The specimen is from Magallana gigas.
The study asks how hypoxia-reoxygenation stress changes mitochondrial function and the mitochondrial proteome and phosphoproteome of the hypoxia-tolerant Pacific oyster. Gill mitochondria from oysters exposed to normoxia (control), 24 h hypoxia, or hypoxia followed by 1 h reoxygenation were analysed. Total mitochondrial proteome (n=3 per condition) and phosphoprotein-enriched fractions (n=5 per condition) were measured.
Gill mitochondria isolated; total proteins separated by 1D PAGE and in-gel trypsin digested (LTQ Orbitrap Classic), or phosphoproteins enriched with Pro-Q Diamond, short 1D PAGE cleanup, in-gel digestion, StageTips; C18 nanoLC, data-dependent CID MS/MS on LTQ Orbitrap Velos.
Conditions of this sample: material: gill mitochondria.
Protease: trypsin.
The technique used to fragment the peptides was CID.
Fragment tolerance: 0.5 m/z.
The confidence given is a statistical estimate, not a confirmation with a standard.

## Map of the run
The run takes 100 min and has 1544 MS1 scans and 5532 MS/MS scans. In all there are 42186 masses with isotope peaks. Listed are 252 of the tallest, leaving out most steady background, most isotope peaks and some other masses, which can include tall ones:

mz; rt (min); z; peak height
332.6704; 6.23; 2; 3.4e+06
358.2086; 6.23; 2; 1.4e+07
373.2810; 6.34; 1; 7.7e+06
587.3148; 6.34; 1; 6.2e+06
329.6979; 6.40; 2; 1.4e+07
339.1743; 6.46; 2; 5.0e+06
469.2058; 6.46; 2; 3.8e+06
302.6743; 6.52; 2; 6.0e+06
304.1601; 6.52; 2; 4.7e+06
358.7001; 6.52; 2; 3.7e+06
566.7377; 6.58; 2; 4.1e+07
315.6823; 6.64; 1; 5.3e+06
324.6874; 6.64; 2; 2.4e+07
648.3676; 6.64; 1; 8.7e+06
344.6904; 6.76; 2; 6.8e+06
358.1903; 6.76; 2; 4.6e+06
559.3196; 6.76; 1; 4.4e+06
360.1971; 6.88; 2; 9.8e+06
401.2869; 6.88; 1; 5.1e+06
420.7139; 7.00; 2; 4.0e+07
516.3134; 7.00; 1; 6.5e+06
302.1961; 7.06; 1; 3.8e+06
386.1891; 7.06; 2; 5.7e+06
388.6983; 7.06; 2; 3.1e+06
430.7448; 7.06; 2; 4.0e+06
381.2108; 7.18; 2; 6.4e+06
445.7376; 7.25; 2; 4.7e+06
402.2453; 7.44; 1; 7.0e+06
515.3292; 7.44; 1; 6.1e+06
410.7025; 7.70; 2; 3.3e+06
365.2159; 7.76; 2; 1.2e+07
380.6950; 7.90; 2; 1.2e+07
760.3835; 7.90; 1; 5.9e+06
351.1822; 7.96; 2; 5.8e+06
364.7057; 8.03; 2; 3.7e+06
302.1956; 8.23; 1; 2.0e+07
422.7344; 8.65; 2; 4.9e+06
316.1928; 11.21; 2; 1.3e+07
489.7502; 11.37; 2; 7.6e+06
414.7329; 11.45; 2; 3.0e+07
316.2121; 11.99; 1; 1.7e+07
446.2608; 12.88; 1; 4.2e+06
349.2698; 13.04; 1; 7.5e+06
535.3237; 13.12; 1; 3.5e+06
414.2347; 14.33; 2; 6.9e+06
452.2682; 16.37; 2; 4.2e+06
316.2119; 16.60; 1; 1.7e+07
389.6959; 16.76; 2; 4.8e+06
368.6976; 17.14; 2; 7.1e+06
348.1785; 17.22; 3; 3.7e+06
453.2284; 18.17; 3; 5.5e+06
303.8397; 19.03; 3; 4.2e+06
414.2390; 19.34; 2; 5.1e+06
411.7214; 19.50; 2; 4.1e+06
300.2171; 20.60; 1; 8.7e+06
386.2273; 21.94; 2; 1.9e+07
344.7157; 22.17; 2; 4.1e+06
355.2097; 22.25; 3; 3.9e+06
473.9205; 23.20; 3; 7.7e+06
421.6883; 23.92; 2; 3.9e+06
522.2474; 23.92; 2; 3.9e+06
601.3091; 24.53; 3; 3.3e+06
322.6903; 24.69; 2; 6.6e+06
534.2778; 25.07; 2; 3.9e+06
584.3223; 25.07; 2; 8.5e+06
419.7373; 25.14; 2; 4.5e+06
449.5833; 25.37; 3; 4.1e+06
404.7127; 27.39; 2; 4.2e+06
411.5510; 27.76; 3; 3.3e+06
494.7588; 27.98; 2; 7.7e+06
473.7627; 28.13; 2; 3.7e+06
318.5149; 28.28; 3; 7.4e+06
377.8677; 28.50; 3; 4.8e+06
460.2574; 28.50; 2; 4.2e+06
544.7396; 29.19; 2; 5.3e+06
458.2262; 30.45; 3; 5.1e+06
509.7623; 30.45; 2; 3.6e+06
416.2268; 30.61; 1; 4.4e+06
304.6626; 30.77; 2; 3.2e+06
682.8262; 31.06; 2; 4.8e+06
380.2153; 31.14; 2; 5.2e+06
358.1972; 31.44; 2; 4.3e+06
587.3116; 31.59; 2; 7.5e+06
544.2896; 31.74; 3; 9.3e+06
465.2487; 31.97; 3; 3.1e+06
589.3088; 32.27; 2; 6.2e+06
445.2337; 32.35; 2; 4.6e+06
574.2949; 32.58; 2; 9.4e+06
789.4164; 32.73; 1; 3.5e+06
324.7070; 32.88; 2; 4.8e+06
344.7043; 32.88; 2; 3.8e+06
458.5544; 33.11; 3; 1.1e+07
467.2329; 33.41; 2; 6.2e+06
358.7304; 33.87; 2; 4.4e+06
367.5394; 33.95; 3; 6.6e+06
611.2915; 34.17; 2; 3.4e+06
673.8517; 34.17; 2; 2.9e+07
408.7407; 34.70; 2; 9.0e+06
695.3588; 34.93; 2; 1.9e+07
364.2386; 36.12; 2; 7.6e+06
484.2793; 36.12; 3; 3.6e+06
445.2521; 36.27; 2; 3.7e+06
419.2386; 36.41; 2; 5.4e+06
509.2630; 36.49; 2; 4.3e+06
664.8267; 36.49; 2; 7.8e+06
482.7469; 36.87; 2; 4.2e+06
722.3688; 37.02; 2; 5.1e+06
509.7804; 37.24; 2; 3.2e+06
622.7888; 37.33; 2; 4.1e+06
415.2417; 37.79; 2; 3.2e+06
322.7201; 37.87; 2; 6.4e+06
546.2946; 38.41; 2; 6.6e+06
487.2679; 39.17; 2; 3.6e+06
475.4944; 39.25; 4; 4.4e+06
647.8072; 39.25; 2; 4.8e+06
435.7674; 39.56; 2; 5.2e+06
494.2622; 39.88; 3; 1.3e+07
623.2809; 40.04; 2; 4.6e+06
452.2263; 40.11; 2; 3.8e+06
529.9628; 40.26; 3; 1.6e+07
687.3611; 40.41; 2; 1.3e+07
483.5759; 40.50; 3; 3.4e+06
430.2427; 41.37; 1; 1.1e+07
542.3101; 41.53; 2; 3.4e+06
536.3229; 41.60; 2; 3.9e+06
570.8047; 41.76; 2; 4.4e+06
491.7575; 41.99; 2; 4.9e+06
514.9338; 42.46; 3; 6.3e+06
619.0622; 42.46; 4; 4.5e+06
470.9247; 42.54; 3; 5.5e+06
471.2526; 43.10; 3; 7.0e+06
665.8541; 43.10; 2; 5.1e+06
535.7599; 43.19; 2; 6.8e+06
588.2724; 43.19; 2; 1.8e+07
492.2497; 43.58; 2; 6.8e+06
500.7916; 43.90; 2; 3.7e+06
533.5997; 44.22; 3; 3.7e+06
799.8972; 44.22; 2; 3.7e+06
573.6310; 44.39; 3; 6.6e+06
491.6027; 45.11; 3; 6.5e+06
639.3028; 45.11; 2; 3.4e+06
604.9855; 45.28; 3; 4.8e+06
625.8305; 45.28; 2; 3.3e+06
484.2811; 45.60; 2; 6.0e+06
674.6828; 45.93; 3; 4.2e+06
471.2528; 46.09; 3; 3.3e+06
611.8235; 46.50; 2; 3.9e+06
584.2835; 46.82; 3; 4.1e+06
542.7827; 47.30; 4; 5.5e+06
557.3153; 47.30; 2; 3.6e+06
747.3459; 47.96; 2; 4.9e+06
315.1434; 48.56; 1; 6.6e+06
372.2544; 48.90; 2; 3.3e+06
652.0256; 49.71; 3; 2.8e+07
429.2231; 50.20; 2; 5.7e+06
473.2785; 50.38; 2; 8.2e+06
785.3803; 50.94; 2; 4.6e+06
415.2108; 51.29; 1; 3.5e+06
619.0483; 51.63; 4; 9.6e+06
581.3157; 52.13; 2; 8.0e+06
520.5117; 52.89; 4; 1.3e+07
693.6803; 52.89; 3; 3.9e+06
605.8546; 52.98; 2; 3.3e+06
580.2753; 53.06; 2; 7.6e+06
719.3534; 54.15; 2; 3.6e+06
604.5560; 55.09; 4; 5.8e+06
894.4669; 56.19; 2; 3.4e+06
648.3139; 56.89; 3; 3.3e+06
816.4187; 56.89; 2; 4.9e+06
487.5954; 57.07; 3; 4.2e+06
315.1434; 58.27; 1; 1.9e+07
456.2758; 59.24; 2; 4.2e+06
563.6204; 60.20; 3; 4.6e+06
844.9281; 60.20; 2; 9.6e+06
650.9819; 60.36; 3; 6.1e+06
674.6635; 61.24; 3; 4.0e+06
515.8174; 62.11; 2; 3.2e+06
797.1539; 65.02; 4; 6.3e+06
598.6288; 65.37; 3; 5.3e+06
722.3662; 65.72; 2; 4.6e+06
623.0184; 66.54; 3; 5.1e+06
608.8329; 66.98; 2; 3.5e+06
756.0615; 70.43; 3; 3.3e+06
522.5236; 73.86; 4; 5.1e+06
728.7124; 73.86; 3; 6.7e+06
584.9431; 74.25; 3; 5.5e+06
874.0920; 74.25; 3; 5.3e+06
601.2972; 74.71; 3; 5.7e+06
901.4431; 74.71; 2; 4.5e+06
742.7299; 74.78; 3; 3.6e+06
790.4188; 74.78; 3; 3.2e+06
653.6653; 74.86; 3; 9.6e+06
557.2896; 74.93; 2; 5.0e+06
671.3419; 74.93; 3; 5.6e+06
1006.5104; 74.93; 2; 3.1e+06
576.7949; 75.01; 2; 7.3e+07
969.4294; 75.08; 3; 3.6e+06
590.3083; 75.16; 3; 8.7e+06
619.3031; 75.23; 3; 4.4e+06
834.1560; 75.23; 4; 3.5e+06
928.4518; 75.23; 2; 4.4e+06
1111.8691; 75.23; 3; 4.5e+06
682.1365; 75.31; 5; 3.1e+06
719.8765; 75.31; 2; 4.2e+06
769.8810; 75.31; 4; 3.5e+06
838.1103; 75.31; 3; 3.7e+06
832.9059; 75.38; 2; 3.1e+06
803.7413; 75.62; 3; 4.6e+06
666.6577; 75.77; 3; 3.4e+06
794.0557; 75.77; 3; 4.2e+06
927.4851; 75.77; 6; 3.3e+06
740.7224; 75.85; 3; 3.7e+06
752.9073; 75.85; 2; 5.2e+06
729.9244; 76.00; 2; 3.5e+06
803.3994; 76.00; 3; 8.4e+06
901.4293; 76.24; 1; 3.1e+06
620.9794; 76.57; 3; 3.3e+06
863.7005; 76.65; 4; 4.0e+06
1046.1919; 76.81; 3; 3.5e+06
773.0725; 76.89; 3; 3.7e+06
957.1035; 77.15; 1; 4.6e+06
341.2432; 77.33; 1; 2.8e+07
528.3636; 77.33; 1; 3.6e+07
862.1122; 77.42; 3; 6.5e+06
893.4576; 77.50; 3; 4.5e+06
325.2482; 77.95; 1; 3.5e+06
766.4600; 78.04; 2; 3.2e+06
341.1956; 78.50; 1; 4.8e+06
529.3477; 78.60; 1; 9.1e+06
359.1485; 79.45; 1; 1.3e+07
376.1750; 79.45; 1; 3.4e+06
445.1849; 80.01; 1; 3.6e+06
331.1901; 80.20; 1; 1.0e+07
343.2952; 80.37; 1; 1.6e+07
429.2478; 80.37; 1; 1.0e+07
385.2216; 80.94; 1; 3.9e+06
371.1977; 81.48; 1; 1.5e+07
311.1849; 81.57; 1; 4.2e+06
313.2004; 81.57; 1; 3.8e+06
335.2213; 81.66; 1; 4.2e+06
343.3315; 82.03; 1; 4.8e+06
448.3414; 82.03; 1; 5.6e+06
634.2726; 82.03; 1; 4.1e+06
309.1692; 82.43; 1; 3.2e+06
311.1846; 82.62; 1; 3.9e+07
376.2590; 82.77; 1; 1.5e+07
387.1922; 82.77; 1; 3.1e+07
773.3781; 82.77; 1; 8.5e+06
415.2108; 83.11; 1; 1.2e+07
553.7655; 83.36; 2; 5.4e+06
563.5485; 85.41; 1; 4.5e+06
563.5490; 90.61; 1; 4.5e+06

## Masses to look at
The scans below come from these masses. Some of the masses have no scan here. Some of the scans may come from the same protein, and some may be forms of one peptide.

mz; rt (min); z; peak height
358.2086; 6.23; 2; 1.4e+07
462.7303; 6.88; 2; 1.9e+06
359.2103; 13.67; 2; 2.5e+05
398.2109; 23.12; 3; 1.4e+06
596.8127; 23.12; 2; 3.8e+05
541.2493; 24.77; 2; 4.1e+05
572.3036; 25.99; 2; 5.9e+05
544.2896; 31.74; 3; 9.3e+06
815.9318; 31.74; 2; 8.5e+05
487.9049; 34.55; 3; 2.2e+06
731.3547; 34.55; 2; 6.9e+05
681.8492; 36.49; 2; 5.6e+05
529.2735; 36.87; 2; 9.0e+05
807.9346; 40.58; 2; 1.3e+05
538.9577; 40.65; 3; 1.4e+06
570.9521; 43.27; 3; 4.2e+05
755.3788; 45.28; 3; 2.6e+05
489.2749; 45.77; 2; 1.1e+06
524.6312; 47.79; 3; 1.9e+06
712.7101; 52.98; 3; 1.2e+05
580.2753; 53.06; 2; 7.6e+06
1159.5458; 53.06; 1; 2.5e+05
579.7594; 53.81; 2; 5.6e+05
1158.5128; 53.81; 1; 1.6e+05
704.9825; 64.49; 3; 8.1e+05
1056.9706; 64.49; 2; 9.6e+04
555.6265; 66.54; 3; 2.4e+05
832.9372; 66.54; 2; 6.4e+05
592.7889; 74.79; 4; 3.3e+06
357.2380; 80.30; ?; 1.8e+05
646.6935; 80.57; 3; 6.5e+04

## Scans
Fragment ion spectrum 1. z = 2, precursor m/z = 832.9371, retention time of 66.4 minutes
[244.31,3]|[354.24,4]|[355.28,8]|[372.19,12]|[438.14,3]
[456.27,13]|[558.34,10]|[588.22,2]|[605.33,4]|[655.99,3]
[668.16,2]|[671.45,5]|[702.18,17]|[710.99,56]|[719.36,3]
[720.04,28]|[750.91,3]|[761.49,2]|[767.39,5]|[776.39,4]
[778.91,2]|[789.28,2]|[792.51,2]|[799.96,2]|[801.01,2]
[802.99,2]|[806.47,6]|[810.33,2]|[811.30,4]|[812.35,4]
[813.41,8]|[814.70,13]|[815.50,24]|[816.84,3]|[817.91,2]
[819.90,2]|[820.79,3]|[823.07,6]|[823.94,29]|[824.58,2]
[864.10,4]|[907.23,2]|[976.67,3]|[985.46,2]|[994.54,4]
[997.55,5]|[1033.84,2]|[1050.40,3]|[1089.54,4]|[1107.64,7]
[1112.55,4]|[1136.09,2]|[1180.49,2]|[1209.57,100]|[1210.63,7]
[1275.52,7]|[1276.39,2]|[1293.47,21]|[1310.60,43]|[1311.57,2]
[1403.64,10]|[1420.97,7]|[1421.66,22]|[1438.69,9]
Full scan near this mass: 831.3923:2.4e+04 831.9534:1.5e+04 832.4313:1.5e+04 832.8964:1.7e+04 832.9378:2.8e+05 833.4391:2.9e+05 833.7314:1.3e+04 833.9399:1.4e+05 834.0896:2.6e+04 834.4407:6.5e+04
Best candidate: ILQTPDYYLWQPK
Confidence: 0.99
From: Uncharacterized protein (A0A8W8HW99, Magallana gigas)
Annotation: 244.31 (y2), 354.24 (y3-H2O), 372.19 (y3), 438.14 (b4-H2O), 456.27 (b4), 558.34 (y4), 605.33 (y9++), 655.99 (y10++), 671.45 (y5), 710.99 (y11-H2O++), 720.04 (y11++), 767.39 (y12-H2O++), 776.39 (y12++), 813.41 (b7-H2O), 823.94 (p-H2O++), 994.54 (b8), 997.55 (y7), 1089.54 (b9-H2O), 1107.64 (b9), 1112.55 (y8), 1209.57 (y9), 1210.63 (y9 13C), 1293.47 (b10 or y10-NH3), 1310.60 (y10), 1311.57 (y10 13C), 1403.64 (b11-H2O), 1421.66 (b11), 1438.69 (y11)

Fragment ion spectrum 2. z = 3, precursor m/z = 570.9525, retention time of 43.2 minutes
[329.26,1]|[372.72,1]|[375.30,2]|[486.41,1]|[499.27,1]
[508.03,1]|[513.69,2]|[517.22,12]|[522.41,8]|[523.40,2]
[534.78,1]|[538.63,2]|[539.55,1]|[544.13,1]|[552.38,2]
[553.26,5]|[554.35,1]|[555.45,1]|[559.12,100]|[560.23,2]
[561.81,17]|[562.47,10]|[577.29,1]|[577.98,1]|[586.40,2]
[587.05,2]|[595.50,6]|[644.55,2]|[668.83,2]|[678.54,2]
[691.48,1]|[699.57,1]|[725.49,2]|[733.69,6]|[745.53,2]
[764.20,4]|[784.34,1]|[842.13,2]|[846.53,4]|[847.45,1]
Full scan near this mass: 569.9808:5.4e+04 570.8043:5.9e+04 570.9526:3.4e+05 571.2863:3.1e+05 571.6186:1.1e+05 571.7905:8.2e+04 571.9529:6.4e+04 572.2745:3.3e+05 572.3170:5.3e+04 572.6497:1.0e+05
Best candidate: GSTPFKGNDEGVFISR
Confidence: 0.90
From: Protein lap4 (CGI_10025025, K1QIL3, Magallana gigas)
Annotation: 375.30 (y3), 517.22 (b10++ or y14-H2O+++), 522.41 (y4), 523.40 (y4 13C), 586.40 (b12-H2O++), 595.50 (b12++), 668.83 (b13++), 733.69 (y13++)

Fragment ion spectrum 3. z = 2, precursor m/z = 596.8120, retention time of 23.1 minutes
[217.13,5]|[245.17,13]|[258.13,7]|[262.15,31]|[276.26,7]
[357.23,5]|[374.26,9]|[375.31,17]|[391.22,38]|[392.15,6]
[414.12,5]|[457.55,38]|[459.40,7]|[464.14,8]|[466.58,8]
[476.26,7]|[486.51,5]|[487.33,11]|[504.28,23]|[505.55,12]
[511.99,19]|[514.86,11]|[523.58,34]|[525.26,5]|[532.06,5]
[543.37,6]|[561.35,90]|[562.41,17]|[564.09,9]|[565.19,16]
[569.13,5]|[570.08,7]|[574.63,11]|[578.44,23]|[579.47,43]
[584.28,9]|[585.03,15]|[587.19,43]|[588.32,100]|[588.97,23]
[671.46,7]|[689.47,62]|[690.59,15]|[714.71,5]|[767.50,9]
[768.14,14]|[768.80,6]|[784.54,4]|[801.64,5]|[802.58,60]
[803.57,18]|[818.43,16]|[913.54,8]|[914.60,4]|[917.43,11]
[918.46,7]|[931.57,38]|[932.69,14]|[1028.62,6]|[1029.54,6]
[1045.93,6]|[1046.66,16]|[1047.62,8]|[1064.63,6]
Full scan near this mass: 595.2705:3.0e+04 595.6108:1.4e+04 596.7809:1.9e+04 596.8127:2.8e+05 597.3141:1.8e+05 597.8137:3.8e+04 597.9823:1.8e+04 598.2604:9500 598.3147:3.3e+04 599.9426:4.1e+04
Best candidate: FNEIKGEVEK
Confidence: 0.99
From: Elongation factor 1-alpha (EF1-alpha, Q75W48, Magallana gigas)
Annotation: 245.17 (b2-NH3), 258.13 (y2-H2O), 262.15 (b2), 276.26 (y2), 357.23 (y3-H2O), 374.26 (b3-NH3), 375.31 (y3), 391.22 (b3), 392.15 (b3 13C), 476.26 (a4), 487.33 (y4-NH3 or b4-NH3), 504.28 (y4 or b4), 523.58 (y9++), 543.37 (y5-H2O), 561.35 (y5), 562.41 (y5 13C), 689.47 (y6), 690.59 (y6 13C), 784.54 (y7-H2O), 802.58 (y7), 803.57 (y7 13C), 818.43 (b7), 913.54 (y8-H2O), 917.43 (b8), 918.46 (b8 13C), 931.57 (y8), 932.69 (y8 13C), 1046.66 (b9), 1047.62 (b9 13C)

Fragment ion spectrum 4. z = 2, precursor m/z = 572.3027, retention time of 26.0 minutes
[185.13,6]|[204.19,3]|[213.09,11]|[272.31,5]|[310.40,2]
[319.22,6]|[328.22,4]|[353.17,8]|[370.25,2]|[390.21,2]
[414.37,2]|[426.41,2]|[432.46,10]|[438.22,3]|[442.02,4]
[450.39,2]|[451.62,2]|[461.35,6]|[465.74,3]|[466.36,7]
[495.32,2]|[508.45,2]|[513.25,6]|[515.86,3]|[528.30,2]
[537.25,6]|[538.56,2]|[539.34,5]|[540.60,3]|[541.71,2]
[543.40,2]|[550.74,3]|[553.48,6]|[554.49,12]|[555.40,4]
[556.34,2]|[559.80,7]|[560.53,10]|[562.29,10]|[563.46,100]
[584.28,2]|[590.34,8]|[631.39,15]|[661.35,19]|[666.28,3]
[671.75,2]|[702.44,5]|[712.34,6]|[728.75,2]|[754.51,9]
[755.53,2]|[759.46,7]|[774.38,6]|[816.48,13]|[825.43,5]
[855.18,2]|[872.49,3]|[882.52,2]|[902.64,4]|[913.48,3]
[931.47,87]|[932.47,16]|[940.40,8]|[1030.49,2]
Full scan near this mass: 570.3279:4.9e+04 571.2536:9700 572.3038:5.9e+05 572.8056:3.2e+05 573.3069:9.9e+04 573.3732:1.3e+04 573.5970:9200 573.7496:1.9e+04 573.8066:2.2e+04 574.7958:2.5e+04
Best candidate: IVDGGAAQIDGK
Confidence: 0.99
From: Protein lap4 (CGI_10025025, K1QIL3, Magallana gigas)
Annotation: 185.13 (a2), 204.19 (y2), 213.09 (b2), 310.40 (b3-H2O), 319.22 (y3), 328.22 (b3), 432.46 (y4), 466.36 (y10++), 513.25 (b6), 515.86 (y11++), 560.53 (y5), 563.46 (p-H2O++), 631.39 (y6), 702.44 (y7), 712.34 (b8), 759.46 (y8), 816.48 (y9), 825.43 (b9), 913.48 (y10-H2O), 931.47 (y10), 932.47 (y10 13C), 940.40 (b10), 1030.49 (y11)

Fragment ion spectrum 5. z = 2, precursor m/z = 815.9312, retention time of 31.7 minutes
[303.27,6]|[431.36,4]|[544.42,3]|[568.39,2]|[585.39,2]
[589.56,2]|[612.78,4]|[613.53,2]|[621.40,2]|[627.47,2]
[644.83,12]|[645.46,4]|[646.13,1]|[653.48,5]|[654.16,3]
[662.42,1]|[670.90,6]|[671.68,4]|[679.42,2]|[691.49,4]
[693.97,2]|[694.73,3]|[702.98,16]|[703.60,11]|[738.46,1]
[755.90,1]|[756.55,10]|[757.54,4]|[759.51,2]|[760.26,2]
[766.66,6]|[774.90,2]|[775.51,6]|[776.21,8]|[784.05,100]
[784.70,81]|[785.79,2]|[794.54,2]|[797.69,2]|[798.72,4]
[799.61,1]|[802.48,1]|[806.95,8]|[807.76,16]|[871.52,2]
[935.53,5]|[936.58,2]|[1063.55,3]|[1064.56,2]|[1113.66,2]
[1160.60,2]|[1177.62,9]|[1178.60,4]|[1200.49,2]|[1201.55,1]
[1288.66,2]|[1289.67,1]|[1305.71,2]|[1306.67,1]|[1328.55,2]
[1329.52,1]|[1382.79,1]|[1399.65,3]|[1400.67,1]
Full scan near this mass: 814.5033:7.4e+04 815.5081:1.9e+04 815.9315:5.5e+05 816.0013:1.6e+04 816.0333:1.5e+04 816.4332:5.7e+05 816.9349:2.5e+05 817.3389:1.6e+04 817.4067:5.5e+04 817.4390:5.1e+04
Best candidate: LLVQNQDEM(ox)LKAGR
Confidence: 0.99
From: ADP/ATP translocase (CGI_10025401, K1R0Y9, Magallana gigas)
Annotation: 303.27 (y3), 431.36 (y4), 544.42 (y5), 653.48 (y11++), 691.49 (y6), 702.98 (y12++), 759.51 (y13++), 794.54 (b7-NH3), 806.95 (p-H2O++), 807.76 (p-NH3++), 935.53 (y8), 936.58 (y8 13C), 1063.55 (y9), 1064.56 (y9 13C), 1177.62 (y10), 1178.60 (y10 13C), 1305.71 (y11), 1306.67 (y11 13C), 1399.65 (b12), 1400.67 (b12 13C)

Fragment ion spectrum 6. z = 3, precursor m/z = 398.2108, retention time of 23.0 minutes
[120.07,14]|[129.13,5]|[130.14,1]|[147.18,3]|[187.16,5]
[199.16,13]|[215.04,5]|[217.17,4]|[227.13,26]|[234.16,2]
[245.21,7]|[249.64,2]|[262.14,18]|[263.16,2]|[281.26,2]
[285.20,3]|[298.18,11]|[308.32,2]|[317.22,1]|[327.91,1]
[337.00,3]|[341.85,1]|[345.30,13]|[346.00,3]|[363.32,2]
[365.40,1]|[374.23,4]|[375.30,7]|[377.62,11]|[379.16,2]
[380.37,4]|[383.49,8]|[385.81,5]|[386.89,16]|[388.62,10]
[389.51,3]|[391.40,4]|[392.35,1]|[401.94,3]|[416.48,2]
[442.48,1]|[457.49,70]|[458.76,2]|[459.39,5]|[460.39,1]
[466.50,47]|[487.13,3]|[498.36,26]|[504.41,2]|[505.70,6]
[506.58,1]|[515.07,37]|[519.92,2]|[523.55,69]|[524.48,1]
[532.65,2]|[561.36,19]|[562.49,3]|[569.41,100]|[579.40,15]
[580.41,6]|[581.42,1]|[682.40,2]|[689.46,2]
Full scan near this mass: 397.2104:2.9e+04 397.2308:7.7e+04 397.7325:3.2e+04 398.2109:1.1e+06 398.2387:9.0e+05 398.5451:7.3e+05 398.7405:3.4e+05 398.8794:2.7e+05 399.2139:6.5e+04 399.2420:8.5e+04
The same neutral mass as scan 3, in a different charge state and at about the same time. Recurring here: that scan's b2, b3, y3, y5 and y9++.
Best candidate: FNEIKGEVEK
Confidence: 0.99
From: Elongation factor 1-alpha (EF1-alpha, Q75W48, Magallana gigas)
Annotation: 120.07 (Imm-F), 129.13 (y1-H2O), 147.18 (y1), 245.21 (b2-NH3), 262.14 (b2), 281.26 (y5++), 345.30 (y6++ or b6++), 374.23 (b3-NH3), 375.30 (y3), 391.40 (b3), 392.35 (b3 13C), 401.94 (y7++), 457.49 (y8-H2O++), 459.39 (b8++), 466.50 (y8++), 523.55 (y9++), 561.36 (y5), 562.49 (y5 13C)

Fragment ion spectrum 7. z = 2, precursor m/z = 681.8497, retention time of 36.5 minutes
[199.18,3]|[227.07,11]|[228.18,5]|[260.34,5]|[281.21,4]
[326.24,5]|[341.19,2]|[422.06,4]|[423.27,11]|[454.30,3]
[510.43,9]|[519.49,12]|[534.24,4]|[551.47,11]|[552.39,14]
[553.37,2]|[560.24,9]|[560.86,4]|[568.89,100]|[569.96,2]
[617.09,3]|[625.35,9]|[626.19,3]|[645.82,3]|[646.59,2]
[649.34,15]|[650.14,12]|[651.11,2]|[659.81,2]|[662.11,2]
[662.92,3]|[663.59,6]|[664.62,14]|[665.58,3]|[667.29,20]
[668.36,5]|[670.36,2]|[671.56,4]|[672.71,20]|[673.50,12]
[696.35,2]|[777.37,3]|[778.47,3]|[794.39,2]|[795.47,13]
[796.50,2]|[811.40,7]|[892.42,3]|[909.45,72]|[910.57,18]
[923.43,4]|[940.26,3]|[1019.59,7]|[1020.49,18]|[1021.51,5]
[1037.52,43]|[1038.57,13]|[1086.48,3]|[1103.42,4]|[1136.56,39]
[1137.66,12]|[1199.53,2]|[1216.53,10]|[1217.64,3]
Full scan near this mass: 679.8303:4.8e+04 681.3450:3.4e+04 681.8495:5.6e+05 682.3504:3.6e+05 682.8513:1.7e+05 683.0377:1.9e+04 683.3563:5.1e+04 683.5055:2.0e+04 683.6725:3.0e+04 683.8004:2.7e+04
Compared with scan 5, this peptide measures about 268.16 Da lighter. Moved by the same mass: that scan's y6 to 423.27 (y3 here), y8 to 667.29 (y5 here), y9 to 795.47 (y6 here), y10 to 909.45 (y7 here), y11 to 1037.52 (y8 here).
Best candidate: LLVQNQDEM(diox)LK
Confidence: 0.90
From: ADP/ATP translocase (CGI_10025401, K1R0Y9, Magallana gigas)
Annotation: 199.18 (a2), 227.07 (b2), 260.34 (y2), 326.24 (b3), 423.27 (y3), 454.30 (b4), 510.43 (y8-H2O++), 519.49 (y8++), 534.24 (y4-H2O), 551.47 (b5-NH3), 552.39 (y4), 553.37 (y4 13C), 568.89 (y9++), 625.35 (y10++), 649.34 (y5-H2O), 667.29 (y5), 668.36 (y5 13C), 672.71 (p-H2O++), 696.35 (b6), 777.37 (y6-H2O), 794.39 (b7-NH3), 795.47 (y6), 796.50 (y6 13C), 811.40 (b7), 892.42 (y7-NH3), 909.45 (y7), 910.57 (y7 13C), 923.43 (b8-NH3), 1019.59 (y8-H2O), 1020.49 (y8-NH3), 1021.51 (y8-NH3 13C), 1037.52 (y8), 1038.57 (y8 13C), 1086.48 (b9-NH3), 1103.42 (b9), 1136.56 (y9), 1137.66 (y9 13C), 1199.53 (b10-NH3), 1216.53 (b10), 1217.64 (b10 13C)

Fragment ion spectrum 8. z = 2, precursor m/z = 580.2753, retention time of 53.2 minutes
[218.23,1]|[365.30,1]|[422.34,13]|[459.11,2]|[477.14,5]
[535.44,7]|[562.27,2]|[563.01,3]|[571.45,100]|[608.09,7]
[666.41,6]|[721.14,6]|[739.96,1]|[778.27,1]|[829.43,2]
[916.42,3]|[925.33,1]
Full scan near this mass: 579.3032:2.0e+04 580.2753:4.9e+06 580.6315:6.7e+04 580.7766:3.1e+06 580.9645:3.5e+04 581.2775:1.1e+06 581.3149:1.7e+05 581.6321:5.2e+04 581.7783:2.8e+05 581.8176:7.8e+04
Best candidate: QDSYMLGFAK
Confidence: 0.99
From: ADP/ATP translocase (CGI_10025401, K1R0Y9, Magallana gigas)
Annotation: 218.23 (y2), 365.30 (y3), 422.34 (y4), 477.14 (b4-NH3), 535.44 (y5), 571.45 (p-H2O++), 666.41 (y6), 916.42 (y8)

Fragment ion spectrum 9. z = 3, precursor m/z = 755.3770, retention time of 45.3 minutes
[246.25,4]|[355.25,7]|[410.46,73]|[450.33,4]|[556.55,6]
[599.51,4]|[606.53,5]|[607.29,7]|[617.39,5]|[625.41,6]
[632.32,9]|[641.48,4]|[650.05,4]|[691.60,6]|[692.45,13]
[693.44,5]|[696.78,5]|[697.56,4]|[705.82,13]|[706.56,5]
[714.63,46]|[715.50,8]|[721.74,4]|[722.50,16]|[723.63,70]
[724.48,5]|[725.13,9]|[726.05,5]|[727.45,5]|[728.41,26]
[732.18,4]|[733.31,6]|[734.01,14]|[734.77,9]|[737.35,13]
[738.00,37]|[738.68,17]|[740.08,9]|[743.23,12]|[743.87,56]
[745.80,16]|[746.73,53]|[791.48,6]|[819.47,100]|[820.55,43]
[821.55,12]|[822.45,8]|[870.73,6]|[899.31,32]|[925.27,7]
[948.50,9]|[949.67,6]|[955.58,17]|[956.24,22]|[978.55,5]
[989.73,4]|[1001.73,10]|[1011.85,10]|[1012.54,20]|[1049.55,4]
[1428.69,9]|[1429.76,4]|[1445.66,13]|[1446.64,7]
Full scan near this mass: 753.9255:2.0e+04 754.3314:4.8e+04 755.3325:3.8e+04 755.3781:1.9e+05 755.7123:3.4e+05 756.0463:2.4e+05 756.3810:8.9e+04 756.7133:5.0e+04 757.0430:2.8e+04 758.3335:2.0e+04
Best candidate: QLIIGVNKM(ox)DSTEPPYSEAR
Confidence: 0.99
From: Elongation factor 1-alpha (EF1-alpha, Q75W48, Magallana gigas)
Annotation: 246.25 (y2), 355.25 (b3), 410.46 (y7++), 450.33 (b4-H2O), 606.53 (b6-H2O), 617.39 (y11-H2O++), 625.41 (y5), 650.05 (b12-H2O++), 714.63 (b13-H2O++), 722.50 (y6), 723.63 (b13++), 738.68 (b7), 819.47 (y7), 870.73 (y15++), 899.31 (y16++), 948.50 (y8), 949.67 (y8 13C), 955.58 (y17++), 1011.85 (y18++), 1049.55 (y9), 1445.66 (b13), 1446.64 (b13 13C)

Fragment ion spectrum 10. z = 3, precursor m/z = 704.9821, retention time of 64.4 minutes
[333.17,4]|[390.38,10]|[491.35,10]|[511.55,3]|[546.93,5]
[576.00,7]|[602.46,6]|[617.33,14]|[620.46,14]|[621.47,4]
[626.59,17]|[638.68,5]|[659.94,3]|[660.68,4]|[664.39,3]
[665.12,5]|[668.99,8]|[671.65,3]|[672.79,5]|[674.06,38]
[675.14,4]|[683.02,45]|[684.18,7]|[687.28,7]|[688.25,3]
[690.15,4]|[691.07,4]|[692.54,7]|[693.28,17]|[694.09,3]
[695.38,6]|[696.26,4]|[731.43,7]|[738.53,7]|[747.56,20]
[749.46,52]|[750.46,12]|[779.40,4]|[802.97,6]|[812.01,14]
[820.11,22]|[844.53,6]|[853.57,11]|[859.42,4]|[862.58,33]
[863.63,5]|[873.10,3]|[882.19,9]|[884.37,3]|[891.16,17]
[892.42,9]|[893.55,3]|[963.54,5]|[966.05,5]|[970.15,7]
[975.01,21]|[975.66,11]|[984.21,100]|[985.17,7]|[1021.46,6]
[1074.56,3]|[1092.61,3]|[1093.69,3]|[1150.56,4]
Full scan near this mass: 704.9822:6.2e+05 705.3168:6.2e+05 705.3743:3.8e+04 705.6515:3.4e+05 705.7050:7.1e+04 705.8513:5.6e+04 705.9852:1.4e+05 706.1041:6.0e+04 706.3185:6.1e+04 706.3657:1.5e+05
Best candidate: YNRDDDIEETLEETGWK
Confidence: 0.99
From: Transmembrane 9 superfamily member (A0A8W8J331, Magallana gigas)
Annotation: 390.38 (y3 or b6++), 491.35 (y4), 546.93 (y9++), 576.00 (b9++), 617.33 (b10-H2O++), 620.46 (y5), 621.47 (y5 13C), 626.59 (b10++), 664.39 (b5), 674.06 (b11-H2O++), 683.02 (b11++), 731.43 (y6-H2O), 747.56 (b12++), 749.46 (y6), 750.46 (y6 13C), 779.40 (b6), 812.01 (b13++), 844.53 (y7-H2O), 853.57 (b14-H2O++), 862.58 (y7), 863.63 (y7 13C), 882.19 (b15-H2O++), 891.16 (b15++), 892.42 (b7), 893.55 (b7 13C), 963.54 (y8), 975.01 (b16-H2O++), 975.66 (y16++), 984.21 (b16++), 1021.46 (b8), 1092.61 (y9), 1150.56 (b9)

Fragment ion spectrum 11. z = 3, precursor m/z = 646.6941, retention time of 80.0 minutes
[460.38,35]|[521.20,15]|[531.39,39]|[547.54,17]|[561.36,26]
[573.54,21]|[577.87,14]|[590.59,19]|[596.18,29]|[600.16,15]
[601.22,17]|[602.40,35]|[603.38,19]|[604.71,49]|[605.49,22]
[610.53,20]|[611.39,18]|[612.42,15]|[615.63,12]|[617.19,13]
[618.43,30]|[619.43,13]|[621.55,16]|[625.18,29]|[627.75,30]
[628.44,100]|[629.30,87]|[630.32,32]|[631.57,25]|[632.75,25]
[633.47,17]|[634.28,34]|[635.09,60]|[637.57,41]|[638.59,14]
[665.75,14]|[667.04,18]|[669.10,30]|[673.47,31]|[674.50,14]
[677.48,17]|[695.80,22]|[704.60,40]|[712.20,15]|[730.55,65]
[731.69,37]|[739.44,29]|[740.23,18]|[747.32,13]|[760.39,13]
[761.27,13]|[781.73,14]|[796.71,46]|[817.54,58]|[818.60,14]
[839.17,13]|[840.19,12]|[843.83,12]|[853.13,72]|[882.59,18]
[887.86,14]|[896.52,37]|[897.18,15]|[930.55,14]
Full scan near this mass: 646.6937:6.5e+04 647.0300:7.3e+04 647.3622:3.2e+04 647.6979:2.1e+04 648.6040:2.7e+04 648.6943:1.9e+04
Best candidate: KLSFAENFALSGAAAIISK
Confidence: 0.99
From: ADP/ATP translocase (CGI_10025401, K1R0Y9, Magallana gigas)
Annotation: 460.38 (y4), 531.39 (y5), 561.36 (b10++), 602.40 (y6), 633.47 (b12++), 669.10 (b13++), 673.47 (y7), 674.50 (y7 13C), 704.60 (b14++), 730.55 (y8), 731.69 (y8 13C), 796.71 (b16++), 817.54 (y9), 818.60 (y9 13C), 853.13 (b17++), 896.52 (b18++), 930.55 (y10)

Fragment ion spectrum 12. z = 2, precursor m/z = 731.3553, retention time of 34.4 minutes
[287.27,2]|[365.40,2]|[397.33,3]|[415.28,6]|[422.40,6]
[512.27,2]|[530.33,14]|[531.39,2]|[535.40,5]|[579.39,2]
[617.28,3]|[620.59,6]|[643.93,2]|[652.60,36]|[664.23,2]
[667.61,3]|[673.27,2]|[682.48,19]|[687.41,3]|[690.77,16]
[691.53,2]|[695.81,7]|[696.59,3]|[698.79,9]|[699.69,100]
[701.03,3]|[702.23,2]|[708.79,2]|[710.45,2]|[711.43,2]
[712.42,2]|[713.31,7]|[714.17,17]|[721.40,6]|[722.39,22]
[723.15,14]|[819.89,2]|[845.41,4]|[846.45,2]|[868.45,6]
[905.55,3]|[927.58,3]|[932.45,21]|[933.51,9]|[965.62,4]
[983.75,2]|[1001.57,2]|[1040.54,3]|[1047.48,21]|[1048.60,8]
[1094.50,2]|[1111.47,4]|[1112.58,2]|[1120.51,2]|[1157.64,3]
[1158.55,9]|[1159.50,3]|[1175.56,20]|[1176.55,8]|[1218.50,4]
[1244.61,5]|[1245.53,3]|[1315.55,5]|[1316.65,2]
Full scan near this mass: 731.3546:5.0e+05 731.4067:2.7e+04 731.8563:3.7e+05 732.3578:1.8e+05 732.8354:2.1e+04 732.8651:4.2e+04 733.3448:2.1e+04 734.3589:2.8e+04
Best candidate: ASKQDSYM(ox)LGFAK
Confidence: 0.99
From: ADP/ATP translocase (CGI_10025401, K1R0Y9, Magallana gigas)
Annotation: 287.27 (b3), 397.33 (b4-H2O), 415.28 (b4), 422.40 (y4), 512.27 (b5-H2O), 530.33 (b5), 531.39 (b5 13C), 535.40 (y5), 617.28 (b6), 652.60 (y11++), 682.48 (y6), 722.39 (p-H2O++), 845.41 (y7), 846.45 (y7 13C), 927.58 (b8), 932.45 (y8), 933.51 (y8 13C), 1040.54 (b9), 1047.48 (y9), 1048.60 (y9 13C), 1157.64 (y10-H2O), 1158.55 (y10-NH3), 1159.50 (y10-NH3 13C), 1175.56 (y10), 1176.55 (y10 13C), 1244.61 (b11), 1245.53 (b11 13C), 1315.55 (b12), 1316.65 (b12 13C)

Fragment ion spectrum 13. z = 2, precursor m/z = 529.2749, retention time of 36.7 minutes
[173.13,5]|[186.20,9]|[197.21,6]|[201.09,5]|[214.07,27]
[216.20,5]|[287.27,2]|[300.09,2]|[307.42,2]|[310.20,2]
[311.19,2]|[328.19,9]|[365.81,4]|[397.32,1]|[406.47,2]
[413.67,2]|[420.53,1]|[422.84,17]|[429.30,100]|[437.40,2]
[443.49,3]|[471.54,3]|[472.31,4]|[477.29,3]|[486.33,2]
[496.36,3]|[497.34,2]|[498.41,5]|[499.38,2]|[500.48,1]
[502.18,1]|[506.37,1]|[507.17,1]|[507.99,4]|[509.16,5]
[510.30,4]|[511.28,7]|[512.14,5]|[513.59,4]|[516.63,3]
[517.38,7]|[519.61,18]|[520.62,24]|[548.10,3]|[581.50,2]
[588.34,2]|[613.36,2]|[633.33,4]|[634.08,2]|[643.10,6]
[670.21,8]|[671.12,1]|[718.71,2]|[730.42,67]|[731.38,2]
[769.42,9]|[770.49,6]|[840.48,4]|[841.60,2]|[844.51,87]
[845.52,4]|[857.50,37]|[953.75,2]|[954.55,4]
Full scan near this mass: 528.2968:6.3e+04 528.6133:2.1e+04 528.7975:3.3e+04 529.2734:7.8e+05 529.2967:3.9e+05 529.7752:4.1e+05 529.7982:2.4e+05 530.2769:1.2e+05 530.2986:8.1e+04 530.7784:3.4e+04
Best candidate: none found

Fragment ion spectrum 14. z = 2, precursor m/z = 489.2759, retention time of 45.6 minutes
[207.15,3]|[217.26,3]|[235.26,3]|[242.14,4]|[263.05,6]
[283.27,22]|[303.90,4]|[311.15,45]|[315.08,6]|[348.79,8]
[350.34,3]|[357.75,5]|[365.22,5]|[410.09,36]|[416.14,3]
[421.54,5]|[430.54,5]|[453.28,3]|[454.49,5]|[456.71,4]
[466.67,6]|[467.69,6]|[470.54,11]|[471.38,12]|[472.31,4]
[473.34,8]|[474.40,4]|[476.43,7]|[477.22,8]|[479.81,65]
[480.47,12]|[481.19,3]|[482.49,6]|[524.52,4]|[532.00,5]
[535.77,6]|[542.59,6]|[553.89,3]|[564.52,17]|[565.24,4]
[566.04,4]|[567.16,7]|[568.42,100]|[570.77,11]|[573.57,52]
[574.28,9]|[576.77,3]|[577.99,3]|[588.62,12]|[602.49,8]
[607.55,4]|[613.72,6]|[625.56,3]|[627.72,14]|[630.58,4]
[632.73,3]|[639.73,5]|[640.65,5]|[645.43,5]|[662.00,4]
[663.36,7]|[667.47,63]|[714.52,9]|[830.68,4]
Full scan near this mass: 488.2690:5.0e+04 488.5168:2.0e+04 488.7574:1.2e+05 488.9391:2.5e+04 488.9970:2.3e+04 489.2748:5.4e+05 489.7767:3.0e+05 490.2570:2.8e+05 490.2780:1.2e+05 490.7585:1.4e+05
Best candidate: FYVPGVAPK
Confidence: 0.99
From: Transmembrane 9 superfamily member (A0A8W8J331, Magallana gigas)
Annotation: 283.27 (a2), 311.15 (b2), 410.09 (b3), 471.38 (y5), 472.31 (y5 13C), 479.81 (p-H2O++), 564.52 (b5), 568.42 (y6), 645.43 (b6-H2O), 663.36 (b6), 667.47 (y7)

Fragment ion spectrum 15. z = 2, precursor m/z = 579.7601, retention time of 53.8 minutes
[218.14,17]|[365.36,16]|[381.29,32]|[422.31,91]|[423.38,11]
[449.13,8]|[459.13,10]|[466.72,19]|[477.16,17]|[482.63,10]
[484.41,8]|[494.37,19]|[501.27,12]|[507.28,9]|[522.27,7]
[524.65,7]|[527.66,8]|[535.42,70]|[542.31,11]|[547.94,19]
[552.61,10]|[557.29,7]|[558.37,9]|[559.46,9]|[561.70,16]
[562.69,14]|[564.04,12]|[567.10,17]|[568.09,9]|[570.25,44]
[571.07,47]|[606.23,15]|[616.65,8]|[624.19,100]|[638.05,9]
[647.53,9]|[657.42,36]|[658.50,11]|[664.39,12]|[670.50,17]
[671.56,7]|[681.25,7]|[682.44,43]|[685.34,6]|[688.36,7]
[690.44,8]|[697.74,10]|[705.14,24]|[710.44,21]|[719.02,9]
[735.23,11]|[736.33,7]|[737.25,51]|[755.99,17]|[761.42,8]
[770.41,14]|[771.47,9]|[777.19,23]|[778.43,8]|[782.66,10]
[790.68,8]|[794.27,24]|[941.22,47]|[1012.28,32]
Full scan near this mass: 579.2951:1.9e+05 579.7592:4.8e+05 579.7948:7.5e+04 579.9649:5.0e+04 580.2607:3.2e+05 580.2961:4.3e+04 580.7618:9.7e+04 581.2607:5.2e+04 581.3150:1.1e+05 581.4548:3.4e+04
Compared with scan 8, the neutral mass is about 1.03 Da lighter. The peaks in common include that scan's y2, y3, y4 and y5.
Best candidate: (pyro)-QDSYM(ox)LGFAK
Confidence: 0.99
From: ADP/ATP translocase (CGI_10025401, K1R0Y9, Magallana gigas)
Annotation: 218.14 (y2), 365.36 (y3), 422.31 (y4), 449.13 (a4), 459.13 (b4-H2O), 466.72 (y8++), 477.16 (b4), 535.42 (y5), 571.07 (p-H2O++), 606.23 (b5-H2O), 624.19 (b5), 682.44 (y6), 737.25 (b6), 777.19 (b7-NH3), 794.27 (b7), 941.22 (b8), 1012.28 (b9)

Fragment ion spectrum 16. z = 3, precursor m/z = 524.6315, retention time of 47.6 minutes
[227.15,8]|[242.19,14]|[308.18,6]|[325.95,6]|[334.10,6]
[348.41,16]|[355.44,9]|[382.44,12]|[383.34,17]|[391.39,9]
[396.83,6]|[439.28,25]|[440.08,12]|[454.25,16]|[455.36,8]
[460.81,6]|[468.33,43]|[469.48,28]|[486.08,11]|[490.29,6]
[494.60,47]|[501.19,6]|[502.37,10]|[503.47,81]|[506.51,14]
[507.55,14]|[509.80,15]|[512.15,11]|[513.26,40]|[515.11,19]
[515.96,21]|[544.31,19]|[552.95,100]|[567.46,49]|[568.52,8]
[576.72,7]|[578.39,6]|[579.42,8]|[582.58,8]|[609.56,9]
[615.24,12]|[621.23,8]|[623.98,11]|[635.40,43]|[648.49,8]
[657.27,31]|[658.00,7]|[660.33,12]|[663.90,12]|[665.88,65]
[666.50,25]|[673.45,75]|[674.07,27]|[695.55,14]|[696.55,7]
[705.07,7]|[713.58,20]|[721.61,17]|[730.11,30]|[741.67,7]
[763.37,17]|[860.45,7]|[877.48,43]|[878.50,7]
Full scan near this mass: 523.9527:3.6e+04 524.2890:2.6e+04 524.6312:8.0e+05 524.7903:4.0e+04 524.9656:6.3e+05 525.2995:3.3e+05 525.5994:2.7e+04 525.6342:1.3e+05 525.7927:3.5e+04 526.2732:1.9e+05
Best candidate: IKLLVQNQDEMLK
Confidence: 0.99
From: ADP/ATP translocase (CGI_10025401, K1R0Y9, Magallana gigas)
Annotation: 242.19 (b2), 348.41 (b6++), 355.44 (b3), 382.44 (y6++), 391.39 (y3), 439.28 (y7++), 468.33 (b4), 503.47 (y8++), 552.95 (y9++), 567.46 (b5), 568.52 (b5 13C), 609.56 (y10++), 635.40 (y5), 657.27 (b11++), 665.88 (y11++), 695.55 (b6), 696.55 (b6 13C), 713.58 (b12++), 730.11 (y12++), 763.37 (y6), 860.45 (y7-NH3), 877.48 (y7), 878.50 (y7 13C)

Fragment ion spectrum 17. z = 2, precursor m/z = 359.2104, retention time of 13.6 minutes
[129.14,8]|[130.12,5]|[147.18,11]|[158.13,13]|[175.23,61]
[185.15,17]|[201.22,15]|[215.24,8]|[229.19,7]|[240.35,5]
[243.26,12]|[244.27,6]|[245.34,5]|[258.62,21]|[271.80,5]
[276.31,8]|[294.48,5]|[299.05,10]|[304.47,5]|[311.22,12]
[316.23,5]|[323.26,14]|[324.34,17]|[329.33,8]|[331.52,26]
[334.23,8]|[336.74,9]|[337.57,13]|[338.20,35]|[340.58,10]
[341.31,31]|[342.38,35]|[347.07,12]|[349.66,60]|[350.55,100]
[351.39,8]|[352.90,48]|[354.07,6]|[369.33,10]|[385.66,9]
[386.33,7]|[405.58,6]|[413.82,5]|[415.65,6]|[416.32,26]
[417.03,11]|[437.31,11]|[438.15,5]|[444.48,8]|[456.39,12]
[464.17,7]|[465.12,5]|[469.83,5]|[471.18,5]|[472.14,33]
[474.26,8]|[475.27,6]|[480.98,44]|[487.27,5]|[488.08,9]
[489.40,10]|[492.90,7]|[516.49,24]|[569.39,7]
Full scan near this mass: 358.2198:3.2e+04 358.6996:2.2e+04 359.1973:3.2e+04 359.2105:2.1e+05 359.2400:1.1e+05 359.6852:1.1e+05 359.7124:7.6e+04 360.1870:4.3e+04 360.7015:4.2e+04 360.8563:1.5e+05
Best candidate: no reliable match

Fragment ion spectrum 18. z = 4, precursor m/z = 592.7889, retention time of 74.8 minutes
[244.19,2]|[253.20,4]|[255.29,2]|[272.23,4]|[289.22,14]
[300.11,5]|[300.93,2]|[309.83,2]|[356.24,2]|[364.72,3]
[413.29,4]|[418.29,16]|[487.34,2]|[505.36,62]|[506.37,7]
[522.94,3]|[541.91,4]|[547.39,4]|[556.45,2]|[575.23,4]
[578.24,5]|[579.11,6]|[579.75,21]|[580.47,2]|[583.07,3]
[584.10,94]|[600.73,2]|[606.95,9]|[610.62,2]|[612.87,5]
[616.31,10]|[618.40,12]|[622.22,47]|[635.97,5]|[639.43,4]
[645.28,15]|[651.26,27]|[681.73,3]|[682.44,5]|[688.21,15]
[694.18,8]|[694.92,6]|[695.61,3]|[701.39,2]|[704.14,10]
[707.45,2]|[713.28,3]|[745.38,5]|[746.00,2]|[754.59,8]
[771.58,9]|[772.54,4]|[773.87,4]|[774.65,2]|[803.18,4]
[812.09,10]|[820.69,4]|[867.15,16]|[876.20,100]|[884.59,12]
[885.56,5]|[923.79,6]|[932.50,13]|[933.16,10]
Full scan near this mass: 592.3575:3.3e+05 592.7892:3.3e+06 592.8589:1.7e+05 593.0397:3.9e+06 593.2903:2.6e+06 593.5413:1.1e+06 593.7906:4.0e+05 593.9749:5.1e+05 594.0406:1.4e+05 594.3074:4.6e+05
Best candidate: ENKNLADEIHELTDQLSEGGR
Confidence: 0.99
From: Myosin heavy chain, striated muscle (CGI_10022093, K1RSS3, Magallana gigas)
Annotation: 244.19 (b2), 272.23 (y3-NH3), 289.22 (y3), 418.29 (y4), 487.34 (y5-H2O), 505.36 (y5), 506.37 (y5 13C), 583.07 (b10++), 618.40 (y6), 622.22 (b16+++), 651.26 (b17+++), 694.18 (b18+++), 704.14 (b12++), 754.59 (b13++), 812.09 (b14++), 867.15 (b15-H2O++), 876.20 (b15++), 932.50 (b16++)

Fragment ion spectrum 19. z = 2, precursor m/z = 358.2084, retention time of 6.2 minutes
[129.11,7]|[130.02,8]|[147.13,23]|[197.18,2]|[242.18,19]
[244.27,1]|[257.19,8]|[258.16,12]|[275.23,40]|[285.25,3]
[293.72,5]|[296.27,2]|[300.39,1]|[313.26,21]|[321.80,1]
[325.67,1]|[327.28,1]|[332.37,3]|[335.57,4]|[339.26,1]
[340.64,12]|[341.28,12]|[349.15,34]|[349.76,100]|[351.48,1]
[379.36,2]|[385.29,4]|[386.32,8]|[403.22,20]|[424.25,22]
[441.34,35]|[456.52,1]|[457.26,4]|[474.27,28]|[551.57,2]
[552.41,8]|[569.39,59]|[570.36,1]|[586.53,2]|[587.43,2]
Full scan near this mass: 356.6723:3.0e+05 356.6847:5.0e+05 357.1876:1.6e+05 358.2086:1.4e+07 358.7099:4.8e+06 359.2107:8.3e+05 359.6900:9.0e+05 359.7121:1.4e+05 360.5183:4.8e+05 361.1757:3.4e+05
Best candidate: LQAQGAK
Confidence: 0.70
From: Calcium-binding mitochondrial carrier protein SCaMC-2 (CGI_10017741, K1QR48, Magallana gigas), if the peptide is right
Annotation: 129.11 (y1-H2O), 147.13 (y1), 242.18 (b2), 257.19 (y3-H2O), 258.16 (y3-NH3), 275.23 (y3), 285.25 (a3), 313.26 (b3), 349.15 (p-H2O++), 385.29 (y4-H2O), 386.32 (y4-NH3), 403.22 (y4), 424.25 (b4-NH3), 441.34 (b4), 457.26 (y5-NH3), 474.27 (y5), 552.41 (b6-NH3), 569.39 (b6), 570.36 (b6 13C)

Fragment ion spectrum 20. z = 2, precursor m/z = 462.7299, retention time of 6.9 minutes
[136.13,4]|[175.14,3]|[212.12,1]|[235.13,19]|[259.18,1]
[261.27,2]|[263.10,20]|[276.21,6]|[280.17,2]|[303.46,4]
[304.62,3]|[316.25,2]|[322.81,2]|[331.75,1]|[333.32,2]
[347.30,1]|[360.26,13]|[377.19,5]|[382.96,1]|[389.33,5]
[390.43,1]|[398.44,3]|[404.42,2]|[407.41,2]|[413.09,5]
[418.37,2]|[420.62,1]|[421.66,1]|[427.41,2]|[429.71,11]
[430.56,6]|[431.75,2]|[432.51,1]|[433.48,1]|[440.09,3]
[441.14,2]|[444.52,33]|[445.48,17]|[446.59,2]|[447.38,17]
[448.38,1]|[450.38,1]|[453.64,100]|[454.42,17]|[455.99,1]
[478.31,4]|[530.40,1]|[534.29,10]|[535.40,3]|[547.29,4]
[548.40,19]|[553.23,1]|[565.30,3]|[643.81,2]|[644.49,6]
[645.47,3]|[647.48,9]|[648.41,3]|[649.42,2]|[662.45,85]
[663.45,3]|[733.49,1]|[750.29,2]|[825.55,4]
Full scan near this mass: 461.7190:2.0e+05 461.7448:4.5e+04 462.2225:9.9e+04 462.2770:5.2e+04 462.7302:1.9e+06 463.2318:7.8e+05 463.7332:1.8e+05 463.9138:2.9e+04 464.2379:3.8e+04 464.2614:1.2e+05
Best candidate: VYNTSGQR
Confidence: 0.99
From: Secreted protein (A0A8W8JE74, Magallana gigas)
Annotation: 136.13 (Imm-Y), 175.14 (y1), 235.13 (a2), 263.10 (b2), 360.26 (y3 or b3-NH3), 377.19 (b3), 447.38 (y4), 448.38 (y4 13C), 453.64 (p-H2O++), 478.31 (b4), 547.29 (b5-H2O), 548.40 (y5), 565.30 (b5), 644.49 (y6-H2O), 662.45 (y6), 663.45 (y6 13C), 825.55 (y7)

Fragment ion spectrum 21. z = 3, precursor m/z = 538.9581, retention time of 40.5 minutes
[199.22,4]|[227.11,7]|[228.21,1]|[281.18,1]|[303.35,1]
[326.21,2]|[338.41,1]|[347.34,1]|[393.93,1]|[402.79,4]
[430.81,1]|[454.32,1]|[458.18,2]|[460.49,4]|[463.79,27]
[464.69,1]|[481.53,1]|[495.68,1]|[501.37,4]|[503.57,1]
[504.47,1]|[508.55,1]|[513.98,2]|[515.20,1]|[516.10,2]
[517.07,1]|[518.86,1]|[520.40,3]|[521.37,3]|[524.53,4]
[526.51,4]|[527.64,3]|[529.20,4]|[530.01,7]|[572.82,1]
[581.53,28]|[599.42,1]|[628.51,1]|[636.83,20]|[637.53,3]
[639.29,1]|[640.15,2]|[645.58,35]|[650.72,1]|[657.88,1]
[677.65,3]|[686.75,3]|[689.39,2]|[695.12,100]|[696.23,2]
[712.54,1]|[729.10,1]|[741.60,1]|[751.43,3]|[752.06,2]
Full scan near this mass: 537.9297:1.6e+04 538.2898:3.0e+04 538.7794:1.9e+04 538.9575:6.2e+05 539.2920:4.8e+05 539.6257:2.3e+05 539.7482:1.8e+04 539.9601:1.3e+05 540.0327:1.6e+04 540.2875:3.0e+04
Compared with scan 5, this peptide measures about 16.00 Da lighter. Shifted by that mass, divided by the ion's charge: scan 5's y11++ to 645.58, y12++ to 695.12, y13++ to 751.43.
Best candidate: LLVQNQDEMLKAGR
Confidence: 0.99
From: ADP/ATP translocase (CGI_10025401, K1R0Y9, Magallana gigas)
Annotation: 199.22 (a2), 227.11 (b2), 402.79 (y7++), 460.49 (y8++), 463.79 (y12+++), 501.37 (y13+++), 524.53 (y9++), 581.53 (y10++), 645.58 (y11++), 695.12 (y12++), 751.43 (y13++)

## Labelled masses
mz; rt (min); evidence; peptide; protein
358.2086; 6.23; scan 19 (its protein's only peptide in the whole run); LQAQGAK (uncertain); Calcium-binding mitochondrial carrier protein SCaMC-2 (K1QR48), if the peptide is right (rests on one peptide)
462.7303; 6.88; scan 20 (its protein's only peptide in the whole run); VYNTSGQR; Secreted protein (A0A8W8JE74) (rests on one peptide)
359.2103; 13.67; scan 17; unknown; -
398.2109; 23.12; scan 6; FNEIKGEVEK; EF1-alpha
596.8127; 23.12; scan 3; FNEIKGEVEK; EF1-alpha
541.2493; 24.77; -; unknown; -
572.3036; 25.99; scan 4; IVDGGAAQIDGK; Protein lap4 (K1QIL3)
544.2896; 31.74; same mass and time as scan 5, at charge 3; LLVQNQDEM(ox)LKAGR; ADP/ATP translocase (K1R0Y9)
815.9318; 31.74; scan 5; LLVQNQDEM(ox)LKAGR; ADP/ATP translocase (K1R0Y9)
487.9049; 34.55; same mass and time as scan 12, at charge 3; ASKQDSYM(ox)LGFAK; ADP/ATP translocase (K1R0Y9)
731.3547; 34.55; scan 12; ASKQDSYM(ox)LGFAK; ADP/ATP translocase (K1R0Y9)
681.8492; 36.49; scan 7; LLVQNQDEM(diox)LK; ADP/ATP translocase (K1R0Y9)
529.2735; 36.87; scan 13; unknown; -
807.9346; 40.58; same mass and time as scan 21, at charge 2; LLVQNQDEMLKAGR; ADP/ATP translocase (K1R0Y9)
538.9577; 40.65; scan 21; LLVQNQDEMLKAGR; ADP/ATP translocase (K1R0Y9)
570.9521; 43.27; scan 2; GSTPFKGNDEGVFISR; Protein lap4 (K1QIL3)
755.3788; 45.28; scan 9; QLIIGVNKM(ox)DSTEPPYSEAR; EF1-alpha
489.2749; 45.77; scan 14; FYVPGVAPK; Transmembrane 9 superfamily member (A0A8W8J331)
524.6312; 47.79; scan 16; IKLLVQNQDEMLK; ADP/ATP translocase (K1R0Y9)
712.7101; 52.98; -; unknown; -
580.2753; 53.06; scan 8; QDSYMLGFAK; ADP/ATP translocase (K1R0Y9)
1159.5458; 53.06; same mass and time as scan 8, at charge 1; QDSYMLGFAK; ADP/ATP translocase (K1R0Y9)
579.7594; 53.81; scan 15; (pyro)-QDSYM(ox)LGFAK; ADP/ATP translocase (K1R0Y9)
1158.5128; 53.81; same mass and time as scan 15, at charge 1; (pyro)-QDSYM(ox)LGFAK; ADP/ATP translocase (K1R0Y9)
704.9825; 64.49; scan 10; YNRDDDIEETLEETGWK; Transmembrane 9 superfamily member (A0A8W8J331)
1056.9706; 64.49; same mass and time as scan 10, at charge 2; YNRDDDIEETLEETGWK; Transmembrane 9 superfamily member (A0A8W8J331)
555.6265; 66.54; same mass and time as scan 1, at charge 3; ILQTPDYYLWQPK; Uncharacterized protein (A0A8W8HW99)
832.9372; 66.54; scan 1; ILQTPDYYLWQPK; Uncharacterized protein (A0A8W8HW99)
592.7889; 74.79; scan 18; ENKNLADEIHELTDQLSEGGR; Myosin heavy chain, striated muscle (K1RSS3)
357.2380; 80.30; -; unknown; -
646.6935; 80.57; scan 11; KLSFAENFALSGAAAIISK; ADP/ATP translocase (K1R0Y9)

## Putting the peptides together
- Scans 2 and 4: 2 peptides of Protein lap4 (CGI_10025025, K1QIL3, Magallana gigas). These scans cover residues 786-801 and 931-942 of its 1780 residues.
- Scans 3, 6 and 9: 2 peptides of Elongation factor 1-alpha (EF1-alpha, Q75W48, Magallana gigas). These scans cover residues 147-176 of its 462 residues.
- Scans 5, 7, 8, 11, 12, 15, 16 and 21: 6 peptides of ADP/ATP translocase (CGI_10025401, K1R0Y9, Magallana gigas). These scans cover residues 5-23, 32-47 and 102-114 of its 306 residues.
- Scans 10 and 14: 2 peptides of Transmembrane 9 superfamily member (A0A8W8J331, Magallana gigas). These scans cover residues 23-31 and 297-313 of its 627 residues.